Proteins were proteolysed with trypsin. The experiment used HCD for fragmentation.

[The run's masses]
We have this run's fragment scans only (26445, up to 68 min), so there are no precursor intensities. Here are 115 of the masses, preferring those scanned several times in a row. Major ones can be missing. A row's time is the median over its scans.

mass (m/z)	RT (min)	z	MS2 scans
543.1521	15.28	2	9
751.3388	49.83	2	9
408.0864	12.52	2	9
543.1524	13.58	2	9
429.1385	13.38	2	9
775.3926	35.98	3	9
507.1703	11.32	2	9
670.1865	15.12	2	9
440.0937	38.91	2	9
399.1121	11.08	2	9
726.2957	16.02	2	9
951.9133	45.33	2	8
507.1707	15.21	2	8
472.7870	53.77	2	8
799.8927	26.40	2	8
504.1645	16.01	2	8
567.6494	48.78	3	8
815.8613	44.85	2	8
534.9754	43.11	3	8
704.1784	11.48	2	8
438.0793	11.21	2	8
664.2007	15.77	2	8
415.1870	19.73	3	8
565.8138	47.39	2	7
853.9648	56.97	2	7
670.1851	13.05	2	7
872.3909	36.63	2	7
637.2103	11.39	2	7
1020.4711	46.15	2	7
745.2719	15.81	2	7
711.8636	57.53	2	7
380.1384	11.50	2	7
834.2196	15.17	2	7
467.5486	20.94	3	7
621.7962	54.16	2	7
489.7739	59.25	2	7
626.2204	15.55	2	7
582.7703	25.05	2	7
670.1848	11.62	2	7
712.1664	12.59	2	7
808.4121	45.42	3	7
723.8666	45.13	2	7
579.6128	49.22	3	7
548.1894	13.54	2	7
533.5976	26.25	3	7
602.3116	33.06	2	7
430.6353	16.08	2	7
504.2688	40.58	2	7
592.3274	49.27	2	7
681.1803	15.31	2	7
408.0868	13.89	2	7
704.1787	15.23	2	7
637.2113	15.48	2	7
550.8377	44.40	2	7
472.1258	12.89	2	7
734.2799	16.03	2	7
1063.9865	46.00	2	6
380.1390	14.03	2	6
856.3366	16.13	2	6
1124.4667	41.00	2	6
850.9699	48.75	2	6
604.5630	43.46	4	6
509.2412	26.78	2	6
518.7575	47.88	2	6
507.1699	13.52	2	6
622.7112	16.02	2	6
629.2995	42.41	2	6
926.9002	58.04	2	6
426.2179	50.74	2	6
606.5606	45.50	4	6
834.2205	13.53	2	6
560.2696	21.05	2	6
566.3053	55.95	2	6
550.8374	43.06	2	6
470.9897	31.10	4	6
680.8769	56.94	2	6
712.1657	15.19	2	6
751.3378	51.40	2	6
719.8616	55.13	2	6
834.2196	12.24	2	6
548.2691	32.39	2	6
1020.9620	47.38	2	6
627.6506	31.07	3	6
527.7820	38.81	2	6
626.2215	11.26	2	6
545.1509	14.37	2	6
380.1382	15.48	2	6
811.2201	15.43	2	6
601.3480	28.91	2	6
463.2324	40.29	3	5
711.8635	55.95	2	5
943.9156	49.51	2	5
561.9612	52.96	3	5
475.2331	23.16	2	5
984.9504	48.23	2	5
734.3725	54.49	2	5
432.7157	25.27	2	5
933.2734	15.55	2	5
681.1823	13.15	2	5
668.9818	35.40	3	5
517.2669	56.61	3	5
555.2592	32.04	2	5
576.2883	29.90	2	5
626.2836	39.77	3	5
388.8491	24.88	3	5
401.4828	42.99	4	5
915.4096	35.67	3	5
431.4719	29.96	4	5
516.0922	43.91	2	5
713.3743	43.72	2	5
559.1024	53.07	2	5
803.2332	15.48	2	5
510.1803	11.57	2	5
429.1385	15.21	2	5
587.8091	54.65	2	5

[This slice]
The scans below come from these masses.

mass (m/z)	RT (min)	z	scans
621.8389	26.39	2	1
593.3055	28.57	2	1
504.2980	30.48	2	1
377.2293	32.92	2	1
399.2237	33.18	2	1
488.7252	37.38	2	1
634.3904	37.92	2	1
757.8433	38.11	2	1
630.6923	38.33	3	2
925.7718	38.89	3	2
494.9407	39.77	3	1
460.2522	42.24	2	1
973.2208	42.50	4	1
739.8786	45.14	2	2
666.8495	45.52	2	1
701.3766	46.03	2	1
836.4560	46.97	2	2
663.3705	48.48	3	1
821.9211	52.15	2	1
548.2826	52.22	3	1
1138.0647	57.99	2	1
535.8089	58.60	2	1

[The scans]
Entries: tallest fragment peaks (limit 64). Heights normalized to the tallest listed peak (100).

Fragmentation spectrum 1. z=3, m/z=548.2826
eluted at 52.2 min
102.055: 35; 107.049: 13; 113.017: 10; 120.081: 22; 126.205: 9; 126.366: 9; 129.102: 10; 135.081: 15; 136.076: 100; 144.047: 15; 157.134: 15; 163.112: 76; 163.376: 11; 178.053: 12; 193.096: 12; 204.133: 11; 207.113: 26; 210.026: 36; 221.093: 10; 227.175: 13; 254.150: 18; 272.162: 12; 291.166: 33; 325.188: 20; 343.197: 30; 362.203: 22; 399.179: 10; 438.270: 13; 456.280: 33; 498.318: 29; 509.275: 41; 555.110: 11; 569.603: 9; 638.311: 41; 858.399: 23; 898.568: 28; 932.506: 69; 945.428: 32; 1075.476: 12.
Likeliest peptide: IASAILESGYEFASGK
Estimated confidence: very high, 99%
Fragment ions: y2+ at 204.13; y3+ at 291.17; y4+ at 362.20; y5+ at 509.28; y6+ at 638.31; y8+ at 858.40; y9+ at 945.43; b3+ at 272.16; b4+ at 343.20; b5+ at 456.28; y1-H2O+ at 129.10; b3-H2O+ at 254.15; b4-H2O+ at 325.19; b5-H2O+ at 438.27; a2+ at 157.13; internal GY-CO at 193.10; internal GY at 221.09; internal IL at 227.18; imm(E) at 102.06; imm(F) at 120.08; imm(Y) at 136.08

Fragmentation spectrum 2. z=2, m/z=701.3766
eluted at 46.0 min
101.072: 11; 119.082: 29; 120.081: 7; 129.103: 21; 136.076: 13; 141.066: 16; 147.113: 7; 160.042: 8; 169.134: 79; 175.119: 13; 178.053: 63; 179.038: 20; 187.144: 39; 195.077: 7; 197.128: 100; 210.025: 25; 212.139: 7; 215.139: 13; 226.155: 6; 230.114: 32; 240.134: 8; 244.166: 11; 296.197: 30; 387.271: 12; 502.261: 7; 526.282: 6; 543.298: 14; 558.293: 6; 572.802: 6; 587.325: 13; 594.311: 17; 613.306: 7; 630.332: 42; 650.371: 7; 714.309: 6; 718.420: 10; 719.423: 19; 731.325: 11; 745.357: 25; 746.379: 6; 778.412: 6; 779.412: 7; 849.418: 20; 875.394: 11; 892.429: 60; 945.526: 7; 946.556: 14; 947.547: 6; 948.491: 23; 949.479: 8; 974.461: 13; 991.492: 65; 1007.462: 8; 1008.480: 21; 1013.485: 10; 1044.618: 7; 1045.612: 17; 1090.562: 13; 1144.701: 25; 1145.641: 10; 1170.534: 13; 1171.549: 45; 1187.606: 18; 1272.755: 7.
Likeliest peptide: TLPVVFDSPR(cit)NR
Estimated confidence: very high, 99%
Fragment ions: y1+ at 175.12; y4+ at 543.30; y5+ at 630.33; y6+ at 745.36; y7+ at 892.43; y8+ at 991.49; y9+ at 1090.56; y10+ at 1187.61; y10++ at 594.31; b2+ at 215.14; y5-NH3+ at 613.31; y7-NH3+ at 875.39; y8-NH3+ at 974.46; b2-H2O+ at 197.13; a2+ at 187.14; internal PVV at 296.20; internal PVVFD at 558.29; imm(F) at 120.08

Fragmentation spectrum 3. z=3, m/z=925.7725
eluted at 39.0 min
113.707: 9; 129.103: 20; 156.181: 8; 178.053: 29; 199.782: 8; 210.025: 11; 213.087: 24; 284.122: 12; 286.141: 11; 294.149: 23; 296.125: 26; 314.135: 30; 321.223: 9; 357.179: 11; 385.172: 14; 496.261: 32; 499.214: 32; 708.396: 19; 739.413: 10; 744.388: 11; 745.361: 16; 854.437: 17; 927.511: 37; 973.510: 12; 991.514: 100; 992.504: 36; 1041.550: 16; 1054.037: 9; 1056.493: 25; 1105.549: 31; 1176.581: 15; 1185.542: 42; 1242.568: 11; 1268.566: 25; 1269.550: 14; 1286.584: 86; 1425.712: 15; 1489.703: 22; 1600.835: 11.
Likeliest peptide: KPLNQSADSDETPDTANPADTSLLM(ox)K
Estimated confidence: high, 90%
Fragment ions: y2+ at 294.15; y6+ at 708.40; y9+ at 991.51; y9++ at 496.26; y10+ at 1105.55; y11+ at 1176.58; y14+ at 1489.70; y14++ at 745.36; b7+ at 739.41; b8+ at 854.44; b10+ at 1056.49; b11+ at 1185.54; b12+ at 1286.58; y1-H2O+ at 129.10; y9-CH4SO+ at 927.51; y9-H2O+ at 973.51; y10-CH4SO+ at 1041.55; b3-H2O+ at 321.22; b12-H2O+ at 1268.57; b12-NH3+ at 1269.55; internal PD at 213.09; internal PAD at 284.12; internal TPD-H2O at 296.13; internal TPD at 314.14; internal PDTA at 385.17; internal PDTAN at 499.21

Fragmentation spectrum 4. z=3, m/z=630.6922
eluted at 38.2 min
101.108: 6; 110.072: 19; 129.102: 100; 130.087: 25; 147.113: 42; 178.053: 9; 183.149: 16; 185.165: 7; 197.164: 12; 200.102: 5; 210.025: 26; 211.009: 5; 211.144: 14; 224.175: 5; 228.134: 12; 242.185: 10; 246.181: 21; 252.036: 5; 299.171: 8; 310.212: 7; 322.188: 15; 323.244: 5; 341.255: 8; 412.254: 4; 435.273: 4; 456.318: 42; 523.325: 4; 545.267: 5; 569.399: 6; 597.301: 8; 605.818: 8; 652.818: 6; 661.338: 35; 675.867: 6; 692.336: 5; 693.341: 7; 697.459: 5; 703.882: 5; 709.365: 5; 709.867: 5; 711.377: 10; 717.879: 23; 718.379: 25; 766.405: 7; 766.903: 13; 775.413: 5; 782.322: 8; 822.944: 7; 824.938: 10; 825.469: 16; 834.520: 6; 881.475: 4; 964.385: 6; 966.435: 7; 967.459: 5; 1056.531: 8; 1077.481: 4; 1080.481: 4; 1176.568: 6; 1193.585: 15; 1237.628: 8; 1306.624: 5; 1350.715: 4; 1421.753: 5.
Likeliest peptide: KLVQALC(cam)NEHQIPLVK
Estimated confidence: very high, 99%
Fragment ions: y1+ at 147.11; y2+ at 246.18; y4+ at 456.32; y5+ at 569.40; y6+ at 697.46; y7+ at 834.52; y10+ at 1237.63; y11+ at 1350.72; y11++ at 675.87; y12+ at 1421.75; y12++ at 711.38; y13++ at 775.41; y14++ at 824.94; y15++ at 881.48; b2+ at 242.19; b3+ at 341.26; b9+ at 1056.53; b10++ at 597.30; b11++ at 661.34; b12++ at 717.88; b13++ at 766.41; b14++ at 822.94; y1-H2O+ at 129.10; y1-NH3+ at 130.09; y13-NH3++ at 766.90; b2-H2O+ at 224.18; b3-H2O+ at 323.24; b5-NH3+ at 523.33; b10-NH3+ at 1176.57; b11-NH3++ at 652.82; b12-NH3++ at 709.37; a1+ at 101.11; internal IP-CO at 183.15; internal QA at 200.10; internal IP at 211.14; internal VQ at 228.13; internal VQA at 299.17; internal PLV at 310.21; internal LVQA at 412.25; imm(H) at 110.07; b12-NH3++ 13C at 709.87; b12++ 13C at 718.38

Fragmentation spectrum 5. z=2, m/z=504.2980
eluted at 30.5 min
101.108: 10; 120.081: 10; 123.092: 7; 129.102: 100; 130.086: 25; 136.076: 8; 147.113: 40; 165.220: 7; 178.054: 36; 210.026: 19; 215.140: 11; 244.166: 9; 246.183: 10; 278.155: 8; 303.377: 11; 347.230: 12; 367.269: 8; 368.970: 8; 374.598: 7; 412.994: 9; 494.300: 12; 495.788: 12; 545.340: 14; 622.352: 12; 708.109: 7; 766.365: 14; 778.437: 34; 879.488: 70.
Likeliest peptide: KTGVQFTVK
Estimated confidence: very high, 99%
Fragment ions: y1+ at 147.11; y2+ at 246.18; y3+ at 347.23; y4+ at 494.30; y5+ at 622.35; y7+ at 778.44; y8+ at 879.49; y1-H2O+ at 129.10; y1-NH3+ at 130.09; a1+ at 101.11; precursor-NH3++ at 495.79; imm(F) at 120.08

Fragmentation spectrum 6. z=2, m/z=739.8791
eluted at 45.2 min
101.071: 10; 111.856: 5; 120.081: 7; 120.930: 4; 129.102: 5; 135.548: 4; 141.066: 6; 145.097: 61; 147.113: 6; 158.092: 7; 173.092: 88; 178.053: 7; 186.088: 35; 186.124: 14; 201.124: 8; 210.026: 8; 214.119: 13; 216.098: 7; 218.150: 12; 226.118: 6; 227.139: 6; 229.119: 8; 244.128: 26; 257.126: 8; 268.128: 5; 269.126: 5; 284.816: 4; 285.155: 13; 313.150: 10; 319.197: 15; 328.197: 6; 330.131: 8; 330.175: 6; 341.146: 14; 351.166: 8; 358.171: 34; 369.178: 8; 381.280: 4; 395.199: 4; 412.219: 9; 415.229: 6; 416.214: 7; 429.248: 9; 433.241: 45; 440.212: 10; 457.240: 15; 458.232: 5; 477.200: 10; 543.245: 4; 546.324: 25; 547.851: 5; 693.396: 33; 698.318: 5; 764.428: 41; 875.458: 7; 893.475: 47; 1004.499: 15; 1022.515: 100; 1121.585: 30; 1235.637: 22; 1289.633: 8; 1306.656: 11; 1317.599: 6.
Likeliest peptide: TAANVEEAFINTAK
Estimated confidence: very high, 99%
Fragment ions: y1+ at 147.11; y2+ at 218.15; y3+ at 319.20; y4+ at 433.24; y5+ at 546.32; y6+ at 693.40; y7+ at 764.43; y8+ at 893.48; y9+ at 1022.52; y10+ at 1121.59; y11+ at 1235.64; y12+ at 1306.66; b2+ at 173.09; b3+ at 244.13; b4+ at 358.17; b5+ at 457.24; y1-H2O+ at 129.10; y2-NH3+ at 201.12; y4-H2O+ at 415.23; y4-NH3+ at 416.21; y8-H2O+ at 875.46; y9-H2O+ at 1004.50; y12-NH3+ at 1289.63; b3-H2O+ at 226.12; b4-NH3+ at 341.15; b5-NH3+ at 440.21; a2+ at 145.10; a4+ at 330.18; a5+ at 429.25; internal AN-CO at 158.09; internal AN at 186.09; internal NV-CO at 186.12; internal NV at 214.12; internal NT at 216.10; internal VE at 229.12; internal AAN at 257.13; internal ANV at 285.16; internal EEA at 330.13; internal EEAF at 477.20; imm(F) at 120.08

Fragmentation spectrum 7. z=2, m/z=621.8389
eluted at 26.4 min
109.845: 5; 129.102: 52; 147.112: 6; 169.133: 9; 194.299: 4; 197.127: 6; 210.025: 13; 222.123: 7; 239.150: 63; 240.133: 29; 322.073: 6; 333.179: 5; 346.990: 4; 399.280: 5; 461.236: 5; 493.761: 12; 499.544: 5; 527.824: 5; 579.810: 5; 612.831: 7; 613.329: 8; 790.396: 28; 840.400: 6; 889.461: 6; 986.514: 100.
Likeliest peptide: QKPVSLEQGEK
Estimated confidence: very high, 99%
Fragment ions: y1+ at 147.11; y3+ at 333.18; y4+ at 461.24; y7+ at 790.40; y8+ at 889.46; y9+ at 986.51; y9++ at 493.76; y1-H2O+ at 129.10; b2-H2O+ at 239.15; b2-NH3+ at 240.13; precursor-H2O++ at 612.83; precursor-NH3++ at 613.33; internal PV-CO at 169.13; internal PV at 197.13

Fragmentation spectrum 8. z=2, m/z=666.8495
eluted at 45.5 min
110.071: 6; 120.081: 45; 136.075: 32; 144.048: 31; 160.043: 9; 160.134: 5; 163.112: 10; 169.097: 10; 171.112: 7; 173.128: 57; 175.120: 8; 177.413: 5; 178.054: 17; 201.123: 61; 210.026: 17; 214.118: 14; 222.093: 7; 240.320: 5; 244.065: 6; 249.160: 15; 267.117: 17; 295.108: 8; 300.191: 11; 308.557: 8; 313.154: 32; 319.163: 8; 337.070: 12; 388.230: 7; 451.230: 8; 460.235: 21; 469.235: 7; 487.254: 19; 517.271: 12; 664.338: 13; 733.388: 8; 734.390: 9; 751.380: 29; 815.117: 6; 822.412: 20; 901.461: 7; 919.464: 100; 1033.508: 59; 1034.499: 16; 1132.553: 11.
Likeliest peptide: SLVNPASFENVR
Estimated confidence: very high, 99%
Fragment ions: y1+ at 175.12; y3+ at 388.23; y4+ at 517.27; y5+ at 664.34; y6+ at 751.38; y7+ at 822.41; y8+ at 919.46; y8++ at 460.24; y9+ at 1033.51; b2+ at 201.12; b3+ at 300.19; y8-H2O+ at 901.46; y8-H2O++ at 451.23; a2+ at 173.13; internal PA at 169.10; internal VN at 214.12; imm(F) at 120.08

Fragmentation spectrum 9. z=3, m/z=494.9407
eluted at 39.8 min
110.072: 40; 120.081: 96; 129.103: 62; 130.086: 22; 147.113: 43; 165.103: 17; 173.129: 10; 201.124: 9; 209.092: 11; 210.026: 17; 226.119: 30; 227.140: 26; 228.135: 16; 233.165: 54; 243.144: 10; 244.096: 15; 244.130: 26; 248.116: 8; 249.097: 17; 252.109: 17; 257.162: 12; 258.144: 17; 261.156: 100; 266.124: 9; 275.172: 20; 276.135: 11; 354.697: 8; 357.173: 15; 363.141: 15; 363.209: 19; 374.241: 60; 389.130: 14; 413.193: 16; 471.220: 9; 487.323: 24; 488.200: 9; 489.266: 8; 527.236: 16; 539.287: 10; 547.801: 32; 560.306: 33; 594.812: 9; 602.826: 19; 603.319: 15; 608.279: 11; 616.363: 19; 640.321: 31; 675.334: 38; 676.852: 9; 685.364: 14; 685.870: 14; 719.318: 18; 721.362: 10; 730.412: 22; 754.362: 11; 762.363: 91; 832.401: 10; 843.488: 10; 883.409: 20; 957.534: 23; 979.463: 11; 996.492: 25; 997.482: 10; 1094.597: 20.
Likeliest peptide: IFQHNLNEIINK
Estimated confidence: very high, 99%
Fragment ions: y1+ at 147.11; y3+ at 374.24; y4+ at 487.32; y5+ at 616.36; y6+ at 730.41; y7+ at 843.49; y8+ at 957.53; y9+ at 1094.60; y9++ at 547.80; y11++ at 685.36; b2+ at 261.16; b5+ at 640.32; b8+ at 996.49; y1-H2O+ at 129.10; y1-NH3+ at 130.09; y2-NH3+ at 244.13; y9-NH3++ at 539.29; y11-NH3++ at 676.85; b2-H2O+ at 243.14; b8-NH3+ at 979.46; b10-H2O++ at 602.83; b10-NH3++ at 603.32; a2+ at 233.17; precursor-NH3+++ at 489.27; internal NL at 228.14; internal HN at 252.11; internal QH at 266.12; internal FQ at 276.14; internal LNE at 357.17; internal FQH at 413.19; internal NLNE at 471.22; internal FQHN at 527.24; imm(H) at 110.07; imm(F) at 120.08; y11++ 13C at 685.87

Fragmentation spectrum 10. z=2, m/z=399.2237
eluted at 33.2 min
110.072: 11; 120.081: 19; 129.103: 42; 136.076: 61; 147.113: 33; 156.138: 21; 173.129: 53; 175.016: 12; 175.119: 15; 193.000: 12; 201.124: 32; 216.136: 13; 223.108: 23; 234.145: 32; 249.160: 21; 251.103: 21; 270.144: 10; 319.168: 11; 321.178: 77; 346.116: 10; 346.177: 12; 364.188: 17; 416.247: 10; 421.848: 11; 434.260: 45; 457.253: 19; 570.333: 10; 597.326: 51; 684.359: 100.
Likeliest peptide: LSYLSSK
Estimated confidence: very high, 99%
Fragment ions: y1+ at 147.11; y2+ at 234.15; y3+ at 321.18; y4+ at 434.26; y5+ at 597.33; y6+ at 684.36; b2+ at 201.12; b3+ at 364.19; y1-H2O+ at 129.10; y2-H2O+ at 216.14; y4-H2O+ at 416.25; b3-H2O+ at 346.18; a2+ at 173.13; internal SY-CO at 223.11; internal SY at 251.10; imm(Y) at 136.08

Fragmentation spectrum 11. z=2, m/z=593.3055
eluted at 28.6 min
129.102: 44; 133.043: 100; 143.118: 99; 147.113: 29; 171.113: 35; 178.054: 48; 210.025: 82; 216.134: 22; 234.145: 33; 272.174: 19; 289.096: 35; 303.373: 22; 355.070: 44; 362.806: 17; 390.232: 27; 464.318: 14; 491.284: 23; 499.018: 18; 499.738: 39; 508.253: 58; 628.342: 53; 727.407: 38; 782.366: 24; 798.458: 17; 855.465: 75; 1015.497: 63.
Likeliest peptide: GLC(cam)GAVHTGVSK
Estimated confidence: very high, 99%
Fragment ions: y1+ at 147.11; y2+ at 234.15; y4+ at 390.23; y5+ at 491.28; y6+ at 628.34; y7+ at 727.41; y8+ at 798.46; y9+ at 855.47; y10+ at 1015.50; y10++ at 508.25; b2+ at 171.11; y1-H2O+ at 129.10; y2-H2O+ at 216.13; y10-NH3++ at 499.74; a2+ at 143.12; internal C(cam)GA at 289.10; imm(C(cam)) at 133.04

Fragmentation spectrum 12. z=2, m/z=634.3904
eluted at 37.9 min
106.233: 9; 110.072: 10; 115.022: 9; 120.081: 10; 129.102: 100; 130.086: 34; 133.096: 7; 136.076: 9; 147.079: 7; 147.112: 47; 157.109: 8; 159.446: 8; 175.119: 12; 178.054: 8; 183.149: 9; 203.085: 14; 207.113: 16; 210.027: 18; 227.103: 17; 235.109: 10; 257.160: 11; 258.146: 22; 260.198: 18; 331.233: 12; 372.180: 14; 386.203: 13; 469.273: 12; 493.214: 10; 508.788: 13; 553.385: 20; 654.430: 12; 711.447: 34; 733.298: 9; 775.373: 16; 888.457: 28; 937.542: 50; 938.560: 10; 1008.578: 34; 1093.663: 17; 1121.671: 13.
Likeliest peptide: RIVALTGPEALK
Estimated confidence: very high, 99%
Fragment ions: y1+ at 147.11; y2+ at 260.20; y3+ at 331.23; b5+ at 553.39; b6+ at 654.43; b7+ at 711.45; b9+ at 937.54; b9++ at 469.27; b10+ at 1008.58; b11+ at 1121.67; y1-H2O+ at 129.10; y1-NH3+ at 130.09; y11-H2O+ at 1093.66; internal PE at 227.10

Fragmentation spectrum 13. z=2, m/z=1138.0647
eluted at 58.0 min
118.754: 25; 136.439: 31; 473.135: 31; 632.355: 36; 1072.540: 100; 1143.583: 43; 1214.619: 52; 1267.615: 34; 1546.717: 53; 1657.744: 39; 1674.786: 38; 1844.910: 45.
Likeliest peptide: APVYGLQC(cam)TAAAPLDDMAALAR
Estimated confidence: high, 90%
Fragment ions: y6+ at 632.36; y10+ at 1072.54; y11+ at 1143.58; y12+ at 1214.62; y15+ at 1546.72; y16+ at 1674.79; y18+ at 1844.91; y16-NH3+ at 1657.74

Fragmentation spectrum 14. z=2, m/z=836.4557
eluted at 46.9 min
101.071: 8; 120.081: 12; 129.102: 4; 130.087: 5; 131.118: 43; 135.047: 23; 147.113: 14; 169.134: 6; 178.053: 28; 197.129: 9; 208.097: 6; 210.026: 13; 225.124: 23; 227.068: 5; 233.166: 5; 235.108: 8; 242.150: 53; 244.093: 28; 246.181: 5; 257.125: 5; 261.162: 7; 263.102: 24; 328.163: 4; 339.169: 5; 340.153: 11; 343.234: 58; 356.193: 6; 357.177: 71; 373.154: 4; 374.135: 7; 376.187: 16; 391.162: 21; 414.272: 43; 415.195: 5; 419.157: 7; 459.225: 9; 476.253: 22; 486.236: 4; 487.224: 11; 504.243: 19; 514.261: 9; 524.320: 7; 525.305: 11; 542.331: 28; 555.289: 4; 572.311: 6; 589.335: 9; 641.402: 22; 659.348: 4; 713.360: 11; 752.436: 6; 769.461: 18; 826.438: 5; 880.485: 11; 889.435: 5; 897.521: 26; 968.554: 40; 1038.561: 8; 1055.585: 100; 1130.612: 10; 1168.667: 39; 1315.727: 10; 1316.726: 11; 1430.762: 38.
Likeliest peptide: LQDFLSAQQVQAPVK
Estimated confidence: very high, 99%
Fragment ions: y1+ at 147.11; y2+ at 246.18; y3+ at 343.23; y4+ at 414.27; y5+ at 542.33; y6+ at 641.40; y7+ at 769.46; y8+ at 897.52; y9+ at 968.55; y10+ at 1055.59; y11+ at 1168.67; y12+ at 1315.73; y13+ at 1430.76; b2+ at 242.15; b3+ at 357.18; b4+ at 504.24; y1-H2O+ at 129.10; y1-NH3+ at 130.09; y5-NH3+ at 525.31; y7-NH3+ at 752.44; y8-NH3+ at 880.49; y10-NH3+ at 1038.56; b2-NH3+ at 225.12; b3-H2O+ at 339.17; b3-NH3+ at 340.15; b4-H2O+ at 486.24; b4-NH3+ at 487.22; a4+ at 476.25; internal PV-CO at 169.13; internal PV at 197.13; internal FL-CO at 233.17; internal DF-CO at 235.11; internal QD at 244.09; internal QQ at 257.13; internal FL at 261.16; internal DF at 263.10; internal AQQ at 328.16; internal QQV at 356.19; internal DFL at 376.19; internal QDF at 391.16; internal SAQQ at 415.20; imm(Q) at 101.07; imm(F) at 120.08; y12+ 13C at 1316.73

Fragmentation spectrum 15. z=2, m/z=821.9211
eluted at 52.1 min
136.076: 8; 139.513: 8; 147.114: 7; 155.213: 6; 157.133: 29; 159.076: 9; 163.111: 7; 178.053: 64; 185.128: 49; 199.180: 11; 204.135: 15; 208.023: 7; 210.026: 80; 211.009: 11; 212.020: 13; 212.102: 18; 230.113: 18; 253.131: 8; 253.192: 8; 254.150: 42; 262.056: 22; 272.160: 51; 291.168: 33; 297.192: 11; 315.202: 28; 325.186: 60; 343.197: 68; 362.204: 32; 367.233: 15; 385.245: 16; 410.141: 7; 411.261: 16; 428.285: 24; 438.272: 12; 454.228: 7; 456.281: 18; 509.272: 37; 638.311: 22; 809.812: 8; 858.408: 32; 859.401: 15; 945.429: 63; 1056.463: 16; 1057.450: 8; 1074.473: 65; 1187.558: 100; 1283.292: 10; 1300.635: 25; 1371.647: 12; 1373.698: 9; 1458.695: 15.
Same neutral mass as scan 1, at another charge and at about the same time. Shared peaks include that scan's b5+, y2+, y3+, y4+, y5+, y6+, y8+ and y9+.
Likeliest peptide: IASAILESGYEFASGK
Estimated confidence: very high, 99%
Fragment ions: y1+ at 147.11; y2+ at 204.14; y3+ at 291.17; y4+ at 362.20; y5+ at 509.27; y6+ at 638.31; y8+ at 858.41; y9+ at 945.43; y10+ at 1074.47; y11+ at 1187.56; y12+ at 1300.64; y14+ at 1458.70; b2+ at 185.13; b3+ at 272.16; b4+ at 343.20; b5+ at 456.28; y10-H2O+ at 1056.46; y10-NH3+ at 1057.45; b3-H2O+ at 254.15; b4-H2O+ at 325.19; b5-H2O+ at 438.27; a2+ at 157.13; a4+ at 315.20; a5+ at 428.29; internal AS at 159.08; internal ASA-H2O at 212.10; internal ASA at 230.11; internal SAIL at 385.25; imm(Y) at 136.08

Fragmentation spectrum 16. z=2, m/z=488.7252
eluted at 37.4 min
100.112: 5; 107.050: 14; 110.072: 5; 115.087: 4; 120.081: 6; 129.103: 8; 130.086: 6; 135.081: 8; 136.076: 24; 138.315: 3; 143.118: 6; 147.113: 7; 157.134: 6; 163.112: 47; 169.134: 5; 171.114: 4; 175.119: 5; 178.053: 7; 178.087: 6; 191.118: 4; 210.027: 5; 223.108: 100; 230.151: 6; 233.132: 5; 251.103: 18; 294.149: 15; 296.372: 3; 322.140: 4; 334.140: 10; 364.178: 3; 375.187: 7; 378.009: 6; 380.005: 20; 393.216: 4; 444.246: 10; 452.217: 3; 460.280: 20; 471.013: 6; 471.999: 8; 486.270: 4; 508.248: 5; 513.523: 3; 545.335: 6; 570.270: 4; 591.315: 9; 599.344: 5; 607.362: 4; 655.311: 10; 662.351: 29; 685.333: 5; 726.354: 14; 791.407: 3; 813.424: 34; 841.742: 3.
Likeliest peptide: SYAFDVM(ox)K
Estimated confidence: very high, 99%
Fragment ions: y1+ at 147.11; y2+ at 294.15; y3+ at 393.22; y4+ at 508.25; y5+ at 655.31; y6+ at 726.35; b2+ at 251.10; b3+ at 322.14; y1-H2O+ at 129.10; y1-NH3+ at 130.09; y2-CH4SO+ at 230.15; y4-CH4SO+ at 444.25; y5-CH4SO+ at 591.32; y6-CH4SO+ at 662.35; a2+ at 223.11; internal AFD at 334.14; imm(F) at 120.08; imm(Y) at 136.08

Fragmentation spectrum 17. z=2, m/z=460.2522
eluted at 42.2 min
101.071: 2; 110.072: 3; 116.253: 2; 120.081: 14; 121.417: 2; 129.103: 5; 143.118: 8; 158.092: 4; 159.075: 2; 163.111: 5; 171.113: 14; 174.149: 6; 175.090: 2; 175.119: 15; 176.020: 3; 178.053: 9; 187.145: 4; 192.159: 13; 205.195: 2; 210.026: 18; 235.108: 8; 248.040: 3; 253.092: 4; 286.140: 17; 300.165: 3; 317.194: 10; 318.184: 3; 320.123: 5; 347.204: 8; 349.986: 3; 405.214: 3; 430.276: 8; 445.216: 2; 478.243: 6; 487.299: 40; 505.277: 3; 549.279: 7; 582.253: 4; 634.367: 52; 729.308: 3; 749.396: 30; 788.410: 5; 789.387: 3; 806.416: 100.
Likeliest peptide: IGDFGLAAR
Estimated confidence: very high, 99%
Fragment ions: y1+ at 175.12; y3+ at 317.19; y4+ at 430.28; y5+ at 487.30; y6+ at 634.37; y7+ at 749.40; y8+ at 806.42; b2+ at 171.11; b3+ at 286.14; y1-NH3+ at 158.09; y3-NH3+ at 300.17; y8-H2O+ at 788.41; y8-NH3+ at 789.39; a2+ at 143.12; internal FGL at 318.18; internal GDF at 320.12; imm(F) at 120.08

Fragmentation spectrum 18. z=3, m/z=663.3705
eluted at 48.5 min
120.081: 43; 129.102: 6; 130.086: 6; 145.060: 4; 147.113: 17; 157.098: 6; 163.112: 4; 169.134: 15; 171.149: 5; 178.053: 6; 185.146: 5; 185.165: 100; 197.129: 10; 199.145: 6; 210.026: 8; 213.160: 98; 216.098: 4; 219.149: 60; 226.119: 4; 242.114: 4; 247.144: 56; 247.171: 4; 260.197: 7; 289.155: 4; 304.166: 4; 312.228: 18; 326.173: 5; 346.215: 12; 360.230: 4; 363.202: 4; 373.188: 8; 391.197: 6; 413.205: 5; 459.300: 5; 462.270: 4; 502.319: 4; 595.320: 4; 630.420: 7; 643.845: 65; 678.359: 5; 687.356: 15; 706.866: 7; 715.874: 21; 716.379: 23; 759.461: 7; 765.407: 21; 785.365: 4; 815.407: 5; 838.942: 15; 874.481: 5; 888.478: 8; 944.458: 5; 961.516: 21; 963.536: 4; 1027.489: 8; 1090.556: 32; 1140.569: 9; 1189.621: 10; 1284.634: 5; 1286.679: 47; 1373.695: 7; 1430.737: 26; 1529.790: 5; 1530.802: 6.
Likeliest peptide: IVVFVGSPVESDEKELIK
Estimated confidence: very high, 99%
Fragment ions: y1+ at 147.11; y2+ at 260.20; y4+ at 502.32; y5+ at 630.42; y6+ at 759.46; y7+ at 874.48; y8+ at 961.52; y9+ at 1090.56; y10+ at 1189.62; y10++ at 595.32; y11+ at 1286.68; y11++ at 643.85; y12+ at 1373.70; y12++ at 687.36; y13+ at 1430.74; y13++ at 715.87; y14+ at 1529.79; y14++ at 765.41; y15++ at 838.94; y16++ at 888.48; b2+ at 213.16; b3+ at 312.23; b4+ at 459.30; y1-H2O+ at 129.10; y1-NH3+ at 130.09; y12-H2O++ at 678.36; y13-H2O++ at 706.87; a2+ at 185.17; internal GS at 145.06; internal VG at 157.10; internal PV-CO at 169.13; internal VV-CO at 171.15; internal PV at 197.13; internal VV at 199.15; internal VF-CO at 219.15; internal GSP at 242.11; internal VF at 247.14; internal FVG at 304.17; internal PVE at 326.17; internal VVF at 346.22; internal FVGS at 391.20; internal SPVE at 413.21; imm(F) at 120.08; y13++ 13C at 716.38; y14+ 13C at 1530.80

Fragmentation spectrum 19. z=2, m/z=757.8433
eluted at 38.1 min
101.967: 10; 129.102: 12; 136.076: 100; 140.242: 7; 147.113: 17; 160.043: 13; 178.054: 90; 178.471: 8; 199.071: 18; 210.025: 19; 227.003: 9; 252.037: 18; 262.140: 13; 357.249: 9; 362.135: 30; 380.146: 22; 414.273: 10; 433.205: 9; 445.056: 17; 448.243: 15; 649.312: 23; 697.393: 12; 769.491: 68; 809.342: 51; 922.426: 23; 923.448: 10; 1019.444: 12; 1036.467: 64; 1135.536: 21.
Likeliest peptide: ESYVNLC(cam)SNSVDK
Estimated confidence: very high, 99%
Fragment ions: y1+ at 147.11; y2+ at 262.14; y4+ at 448.24; y6+ at 649.31; y7+ at 809.34; y8+ at 922.43; y9+ at 1036.47; y10+ at 1135.54; b3+ at 380.15; y1-H2O+ at 129.10; y9-NH3+ at 1019.44; b2-H2O+ at 199.07; b3-H2O+ at 362.14; imm(Y) at 136.08

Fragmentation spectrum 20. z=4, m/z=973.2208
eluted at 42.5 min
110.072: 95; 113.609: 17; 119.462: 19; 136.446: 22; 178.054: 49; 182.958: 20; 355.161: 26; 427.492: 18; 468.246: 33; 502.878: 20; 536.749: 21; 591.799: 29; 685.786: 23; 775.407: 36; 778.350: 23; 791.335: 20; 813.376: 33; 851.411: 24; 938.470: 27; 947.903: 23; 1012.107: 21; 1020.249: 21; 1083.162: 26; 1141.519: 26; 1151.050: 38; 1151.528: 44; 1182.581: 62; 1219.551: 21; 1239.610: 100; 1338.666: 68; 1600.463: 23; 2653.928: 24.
Likeliest peptide: LPEQPQQQQGGGQQQDHDTTVHIVGPFYSVQSAQR as its M+1 isotope
Estimated confidence: low, 55%
Fragment ions: y7+ at 775.41; y8+ at 938.47; y10+ at 1182.58; y10++ at 591.80; y11+ at 1239.61; b4+ at 468.25; b22++ at 1219.55; b22+++ at 813.38; internal PEQ at 355.16; imm(H) at 110.07

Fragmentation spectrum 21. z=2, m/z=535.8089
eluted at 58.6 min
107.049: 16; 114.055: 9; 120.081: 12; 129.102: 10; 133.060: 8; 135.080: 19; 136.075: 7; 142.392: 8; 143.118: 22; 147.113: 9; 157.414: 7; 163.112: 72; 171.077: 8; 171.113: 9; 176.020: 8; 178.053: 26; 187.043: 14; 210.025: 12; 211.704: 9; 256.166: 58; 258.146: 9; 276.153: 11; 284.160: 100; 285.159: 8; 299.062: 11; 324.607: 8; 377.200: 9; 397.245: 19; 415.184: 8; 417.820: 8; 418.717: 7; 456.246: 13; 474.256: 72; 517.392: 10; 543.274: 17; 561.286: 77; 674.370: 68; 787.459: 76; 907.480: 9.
Likeliest peptide: (ac)-AGLLLSPTEK
Estimated confidence: very high, 99%
Fragment ions: y1+ at 147.11; y2+ at 276.15; y3+ at 377.20; y4+ at 474.26; y5+ at 561.29; y6+ at 674.37; y7+ at 787.46; b1+ at 114.06; b2+ at 171.08; b3+ at 284.16; b4+ at 397.25; y1-H2O+ at 129.10; y2-H2O+ at 258.15; y4-H2O+ at 456.25; y5-H2O+ at 543.27; a3+ at 256.17; internal GL-CO at 143.12; internal GL at 171.11; internal SPTE at 415.18

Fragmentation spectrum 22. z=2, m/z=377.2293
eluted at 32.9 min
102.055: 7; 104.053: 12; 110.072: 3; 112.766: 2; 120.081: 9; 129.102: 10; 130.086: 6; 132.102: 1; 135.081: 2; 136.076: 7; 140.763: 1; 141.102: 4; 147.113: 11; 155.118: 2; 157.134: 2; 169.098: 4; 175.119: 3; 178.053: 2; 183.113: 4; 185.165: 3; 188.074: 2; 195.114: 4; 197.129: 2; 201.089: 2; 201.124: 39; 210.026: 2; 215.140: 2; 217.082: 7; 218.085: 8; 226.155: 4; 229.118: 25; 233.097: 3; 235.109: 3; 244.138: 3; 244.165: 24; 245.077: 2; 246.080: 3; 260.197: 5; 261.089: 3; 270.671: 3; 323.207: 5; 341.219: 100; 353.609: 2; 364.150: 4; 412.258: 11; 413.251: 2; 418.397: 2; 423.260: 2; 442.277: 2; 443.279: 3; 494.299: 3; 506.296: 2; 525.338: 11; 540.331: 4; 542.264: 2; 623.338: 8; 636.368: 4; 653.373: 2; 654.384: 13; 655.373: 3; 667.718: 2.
Likeliest peptide: VELAPPK
Estimated confidence: very high, 99%
Fragment ions: y1+ at 147.11; y2+ at 244.17; y3+ at 341.22; y4+ at 412.26; y5+ at 525.34; y6+ at 654.38; b2+ at 229.12; y1-H2O+ at 129.10; y1-NH3+ at 130.09; y2-H2O+ at 226.16; y3-H2O+ at 323.21; y6-H2O+ at 636.37; a2+ at 201.12; internal AP-CO at 141.10; internal AP at 169.10; internal PP at 195.11; imm(E) at 102.06

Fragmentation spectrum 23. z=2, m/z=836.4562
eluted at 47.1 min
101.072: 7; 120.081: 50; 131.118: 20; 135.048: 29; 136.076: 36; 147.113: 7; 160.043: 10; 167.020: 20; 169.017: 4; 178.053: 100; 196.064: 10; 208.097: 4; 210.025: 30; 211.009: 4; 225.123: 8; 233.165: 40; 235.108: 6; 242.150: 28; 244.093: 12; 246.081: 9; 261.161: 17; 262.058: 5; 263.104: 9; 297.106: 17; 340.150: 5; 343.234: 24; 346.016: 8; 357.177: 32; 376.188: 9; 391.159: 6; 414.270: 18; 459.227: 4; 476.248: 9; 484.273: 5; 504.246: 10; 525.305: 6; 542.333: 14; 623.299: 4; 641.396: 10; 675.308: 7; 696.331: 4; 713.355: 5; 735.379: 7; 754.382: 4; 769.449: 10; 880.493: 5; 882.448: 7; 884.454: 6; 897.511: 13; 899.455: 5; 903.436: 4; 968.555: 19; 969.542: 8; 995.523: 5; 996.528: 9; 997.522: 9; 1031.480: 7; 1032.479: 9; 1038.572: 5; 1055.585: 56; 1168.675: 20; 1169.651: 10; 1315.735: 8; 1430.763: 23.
The same precursor as scan 14 and at about the same time. Recurring here: that scan's y6+, y7+, y8+, y9+, y10+, y11+, y12+ and y13+.
Likeliest peptide: LQDFLSAQQVQAPVK
Estimated confidence: very high, 99%
Fragment ions: y1+ at 147.11; y3+ at 343.23; y4+ at 414.27; y5+ at 542.33; y6+ at 641.40; y7+ at 769.45; y8+ at 897.51; y9+ at 968.56; y10+ at 1055.59; y11+ at 1168.68; y12+ at 1315.74; y13+ at 1430.76; b2+ at 242.15; b3+ at 357.18; b4+ at 504.25; y5-NH3+ at 525.31; y8-NH3+ at 880.49; b2-NH3+ at 225.12; b3-NH3+ at 340.15; a4+ at 476.25; internal FL-CO at 233.17; internal DF-CO at 235.11; internal QD at 244.09; internal FL at 261.16; internal DF at 263.10; internal DFL at 376.19; internal QDF at 391.16; imm(Q) at 101.07; imm(F) at 120.08

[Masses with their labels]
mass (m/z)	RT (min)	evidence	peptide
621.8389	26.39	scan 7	QKPVSLEQGEK
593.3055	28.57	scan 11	GLC(cam)GAVHTGVSK
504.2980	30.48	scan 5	KTGVQFTVK
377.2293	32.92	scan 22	VELAPPK
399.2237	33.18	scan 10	LSYLSSK
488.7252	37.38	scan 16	SYAFDVM(ox)K
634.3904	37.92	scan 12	RIVALTGPEALK
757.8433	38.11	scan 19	ESYVNLC(cam)SNSVDK
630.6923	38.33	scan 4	KLVQALC(cam)NEHQIPLVK
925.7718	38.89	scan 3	KPLNQSADSDETPDTANPADTSLLM(ox)K
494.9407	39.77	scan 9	IFQHNLNEIINK
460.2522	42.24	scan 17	IGDFGLAAR
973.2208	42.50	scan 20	LPEQPQQQQGGGQQQDHDTTVHIVGPFYSVQSAQR as its M+1 isotope (uncertain)
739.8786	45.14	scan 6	TAANVEEAFINTAK
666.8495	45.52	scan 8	SLVNPASFENVR
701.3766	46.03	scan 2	TLPVVFDSPR(cit)NR
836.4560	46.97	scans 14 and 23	LQDFLSAQQVQAPVK
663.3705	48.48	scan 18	IVVFVGSPVESDEKELIK
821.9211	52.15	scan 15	IASAILESGYEFASGK
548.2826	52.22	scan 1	IASAILESGYEFASGK
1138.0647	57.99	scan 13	APVYGLQC(cam)TAAAPLDDMAALAR
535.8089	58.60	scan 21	(ac)-AGLLLSPTEK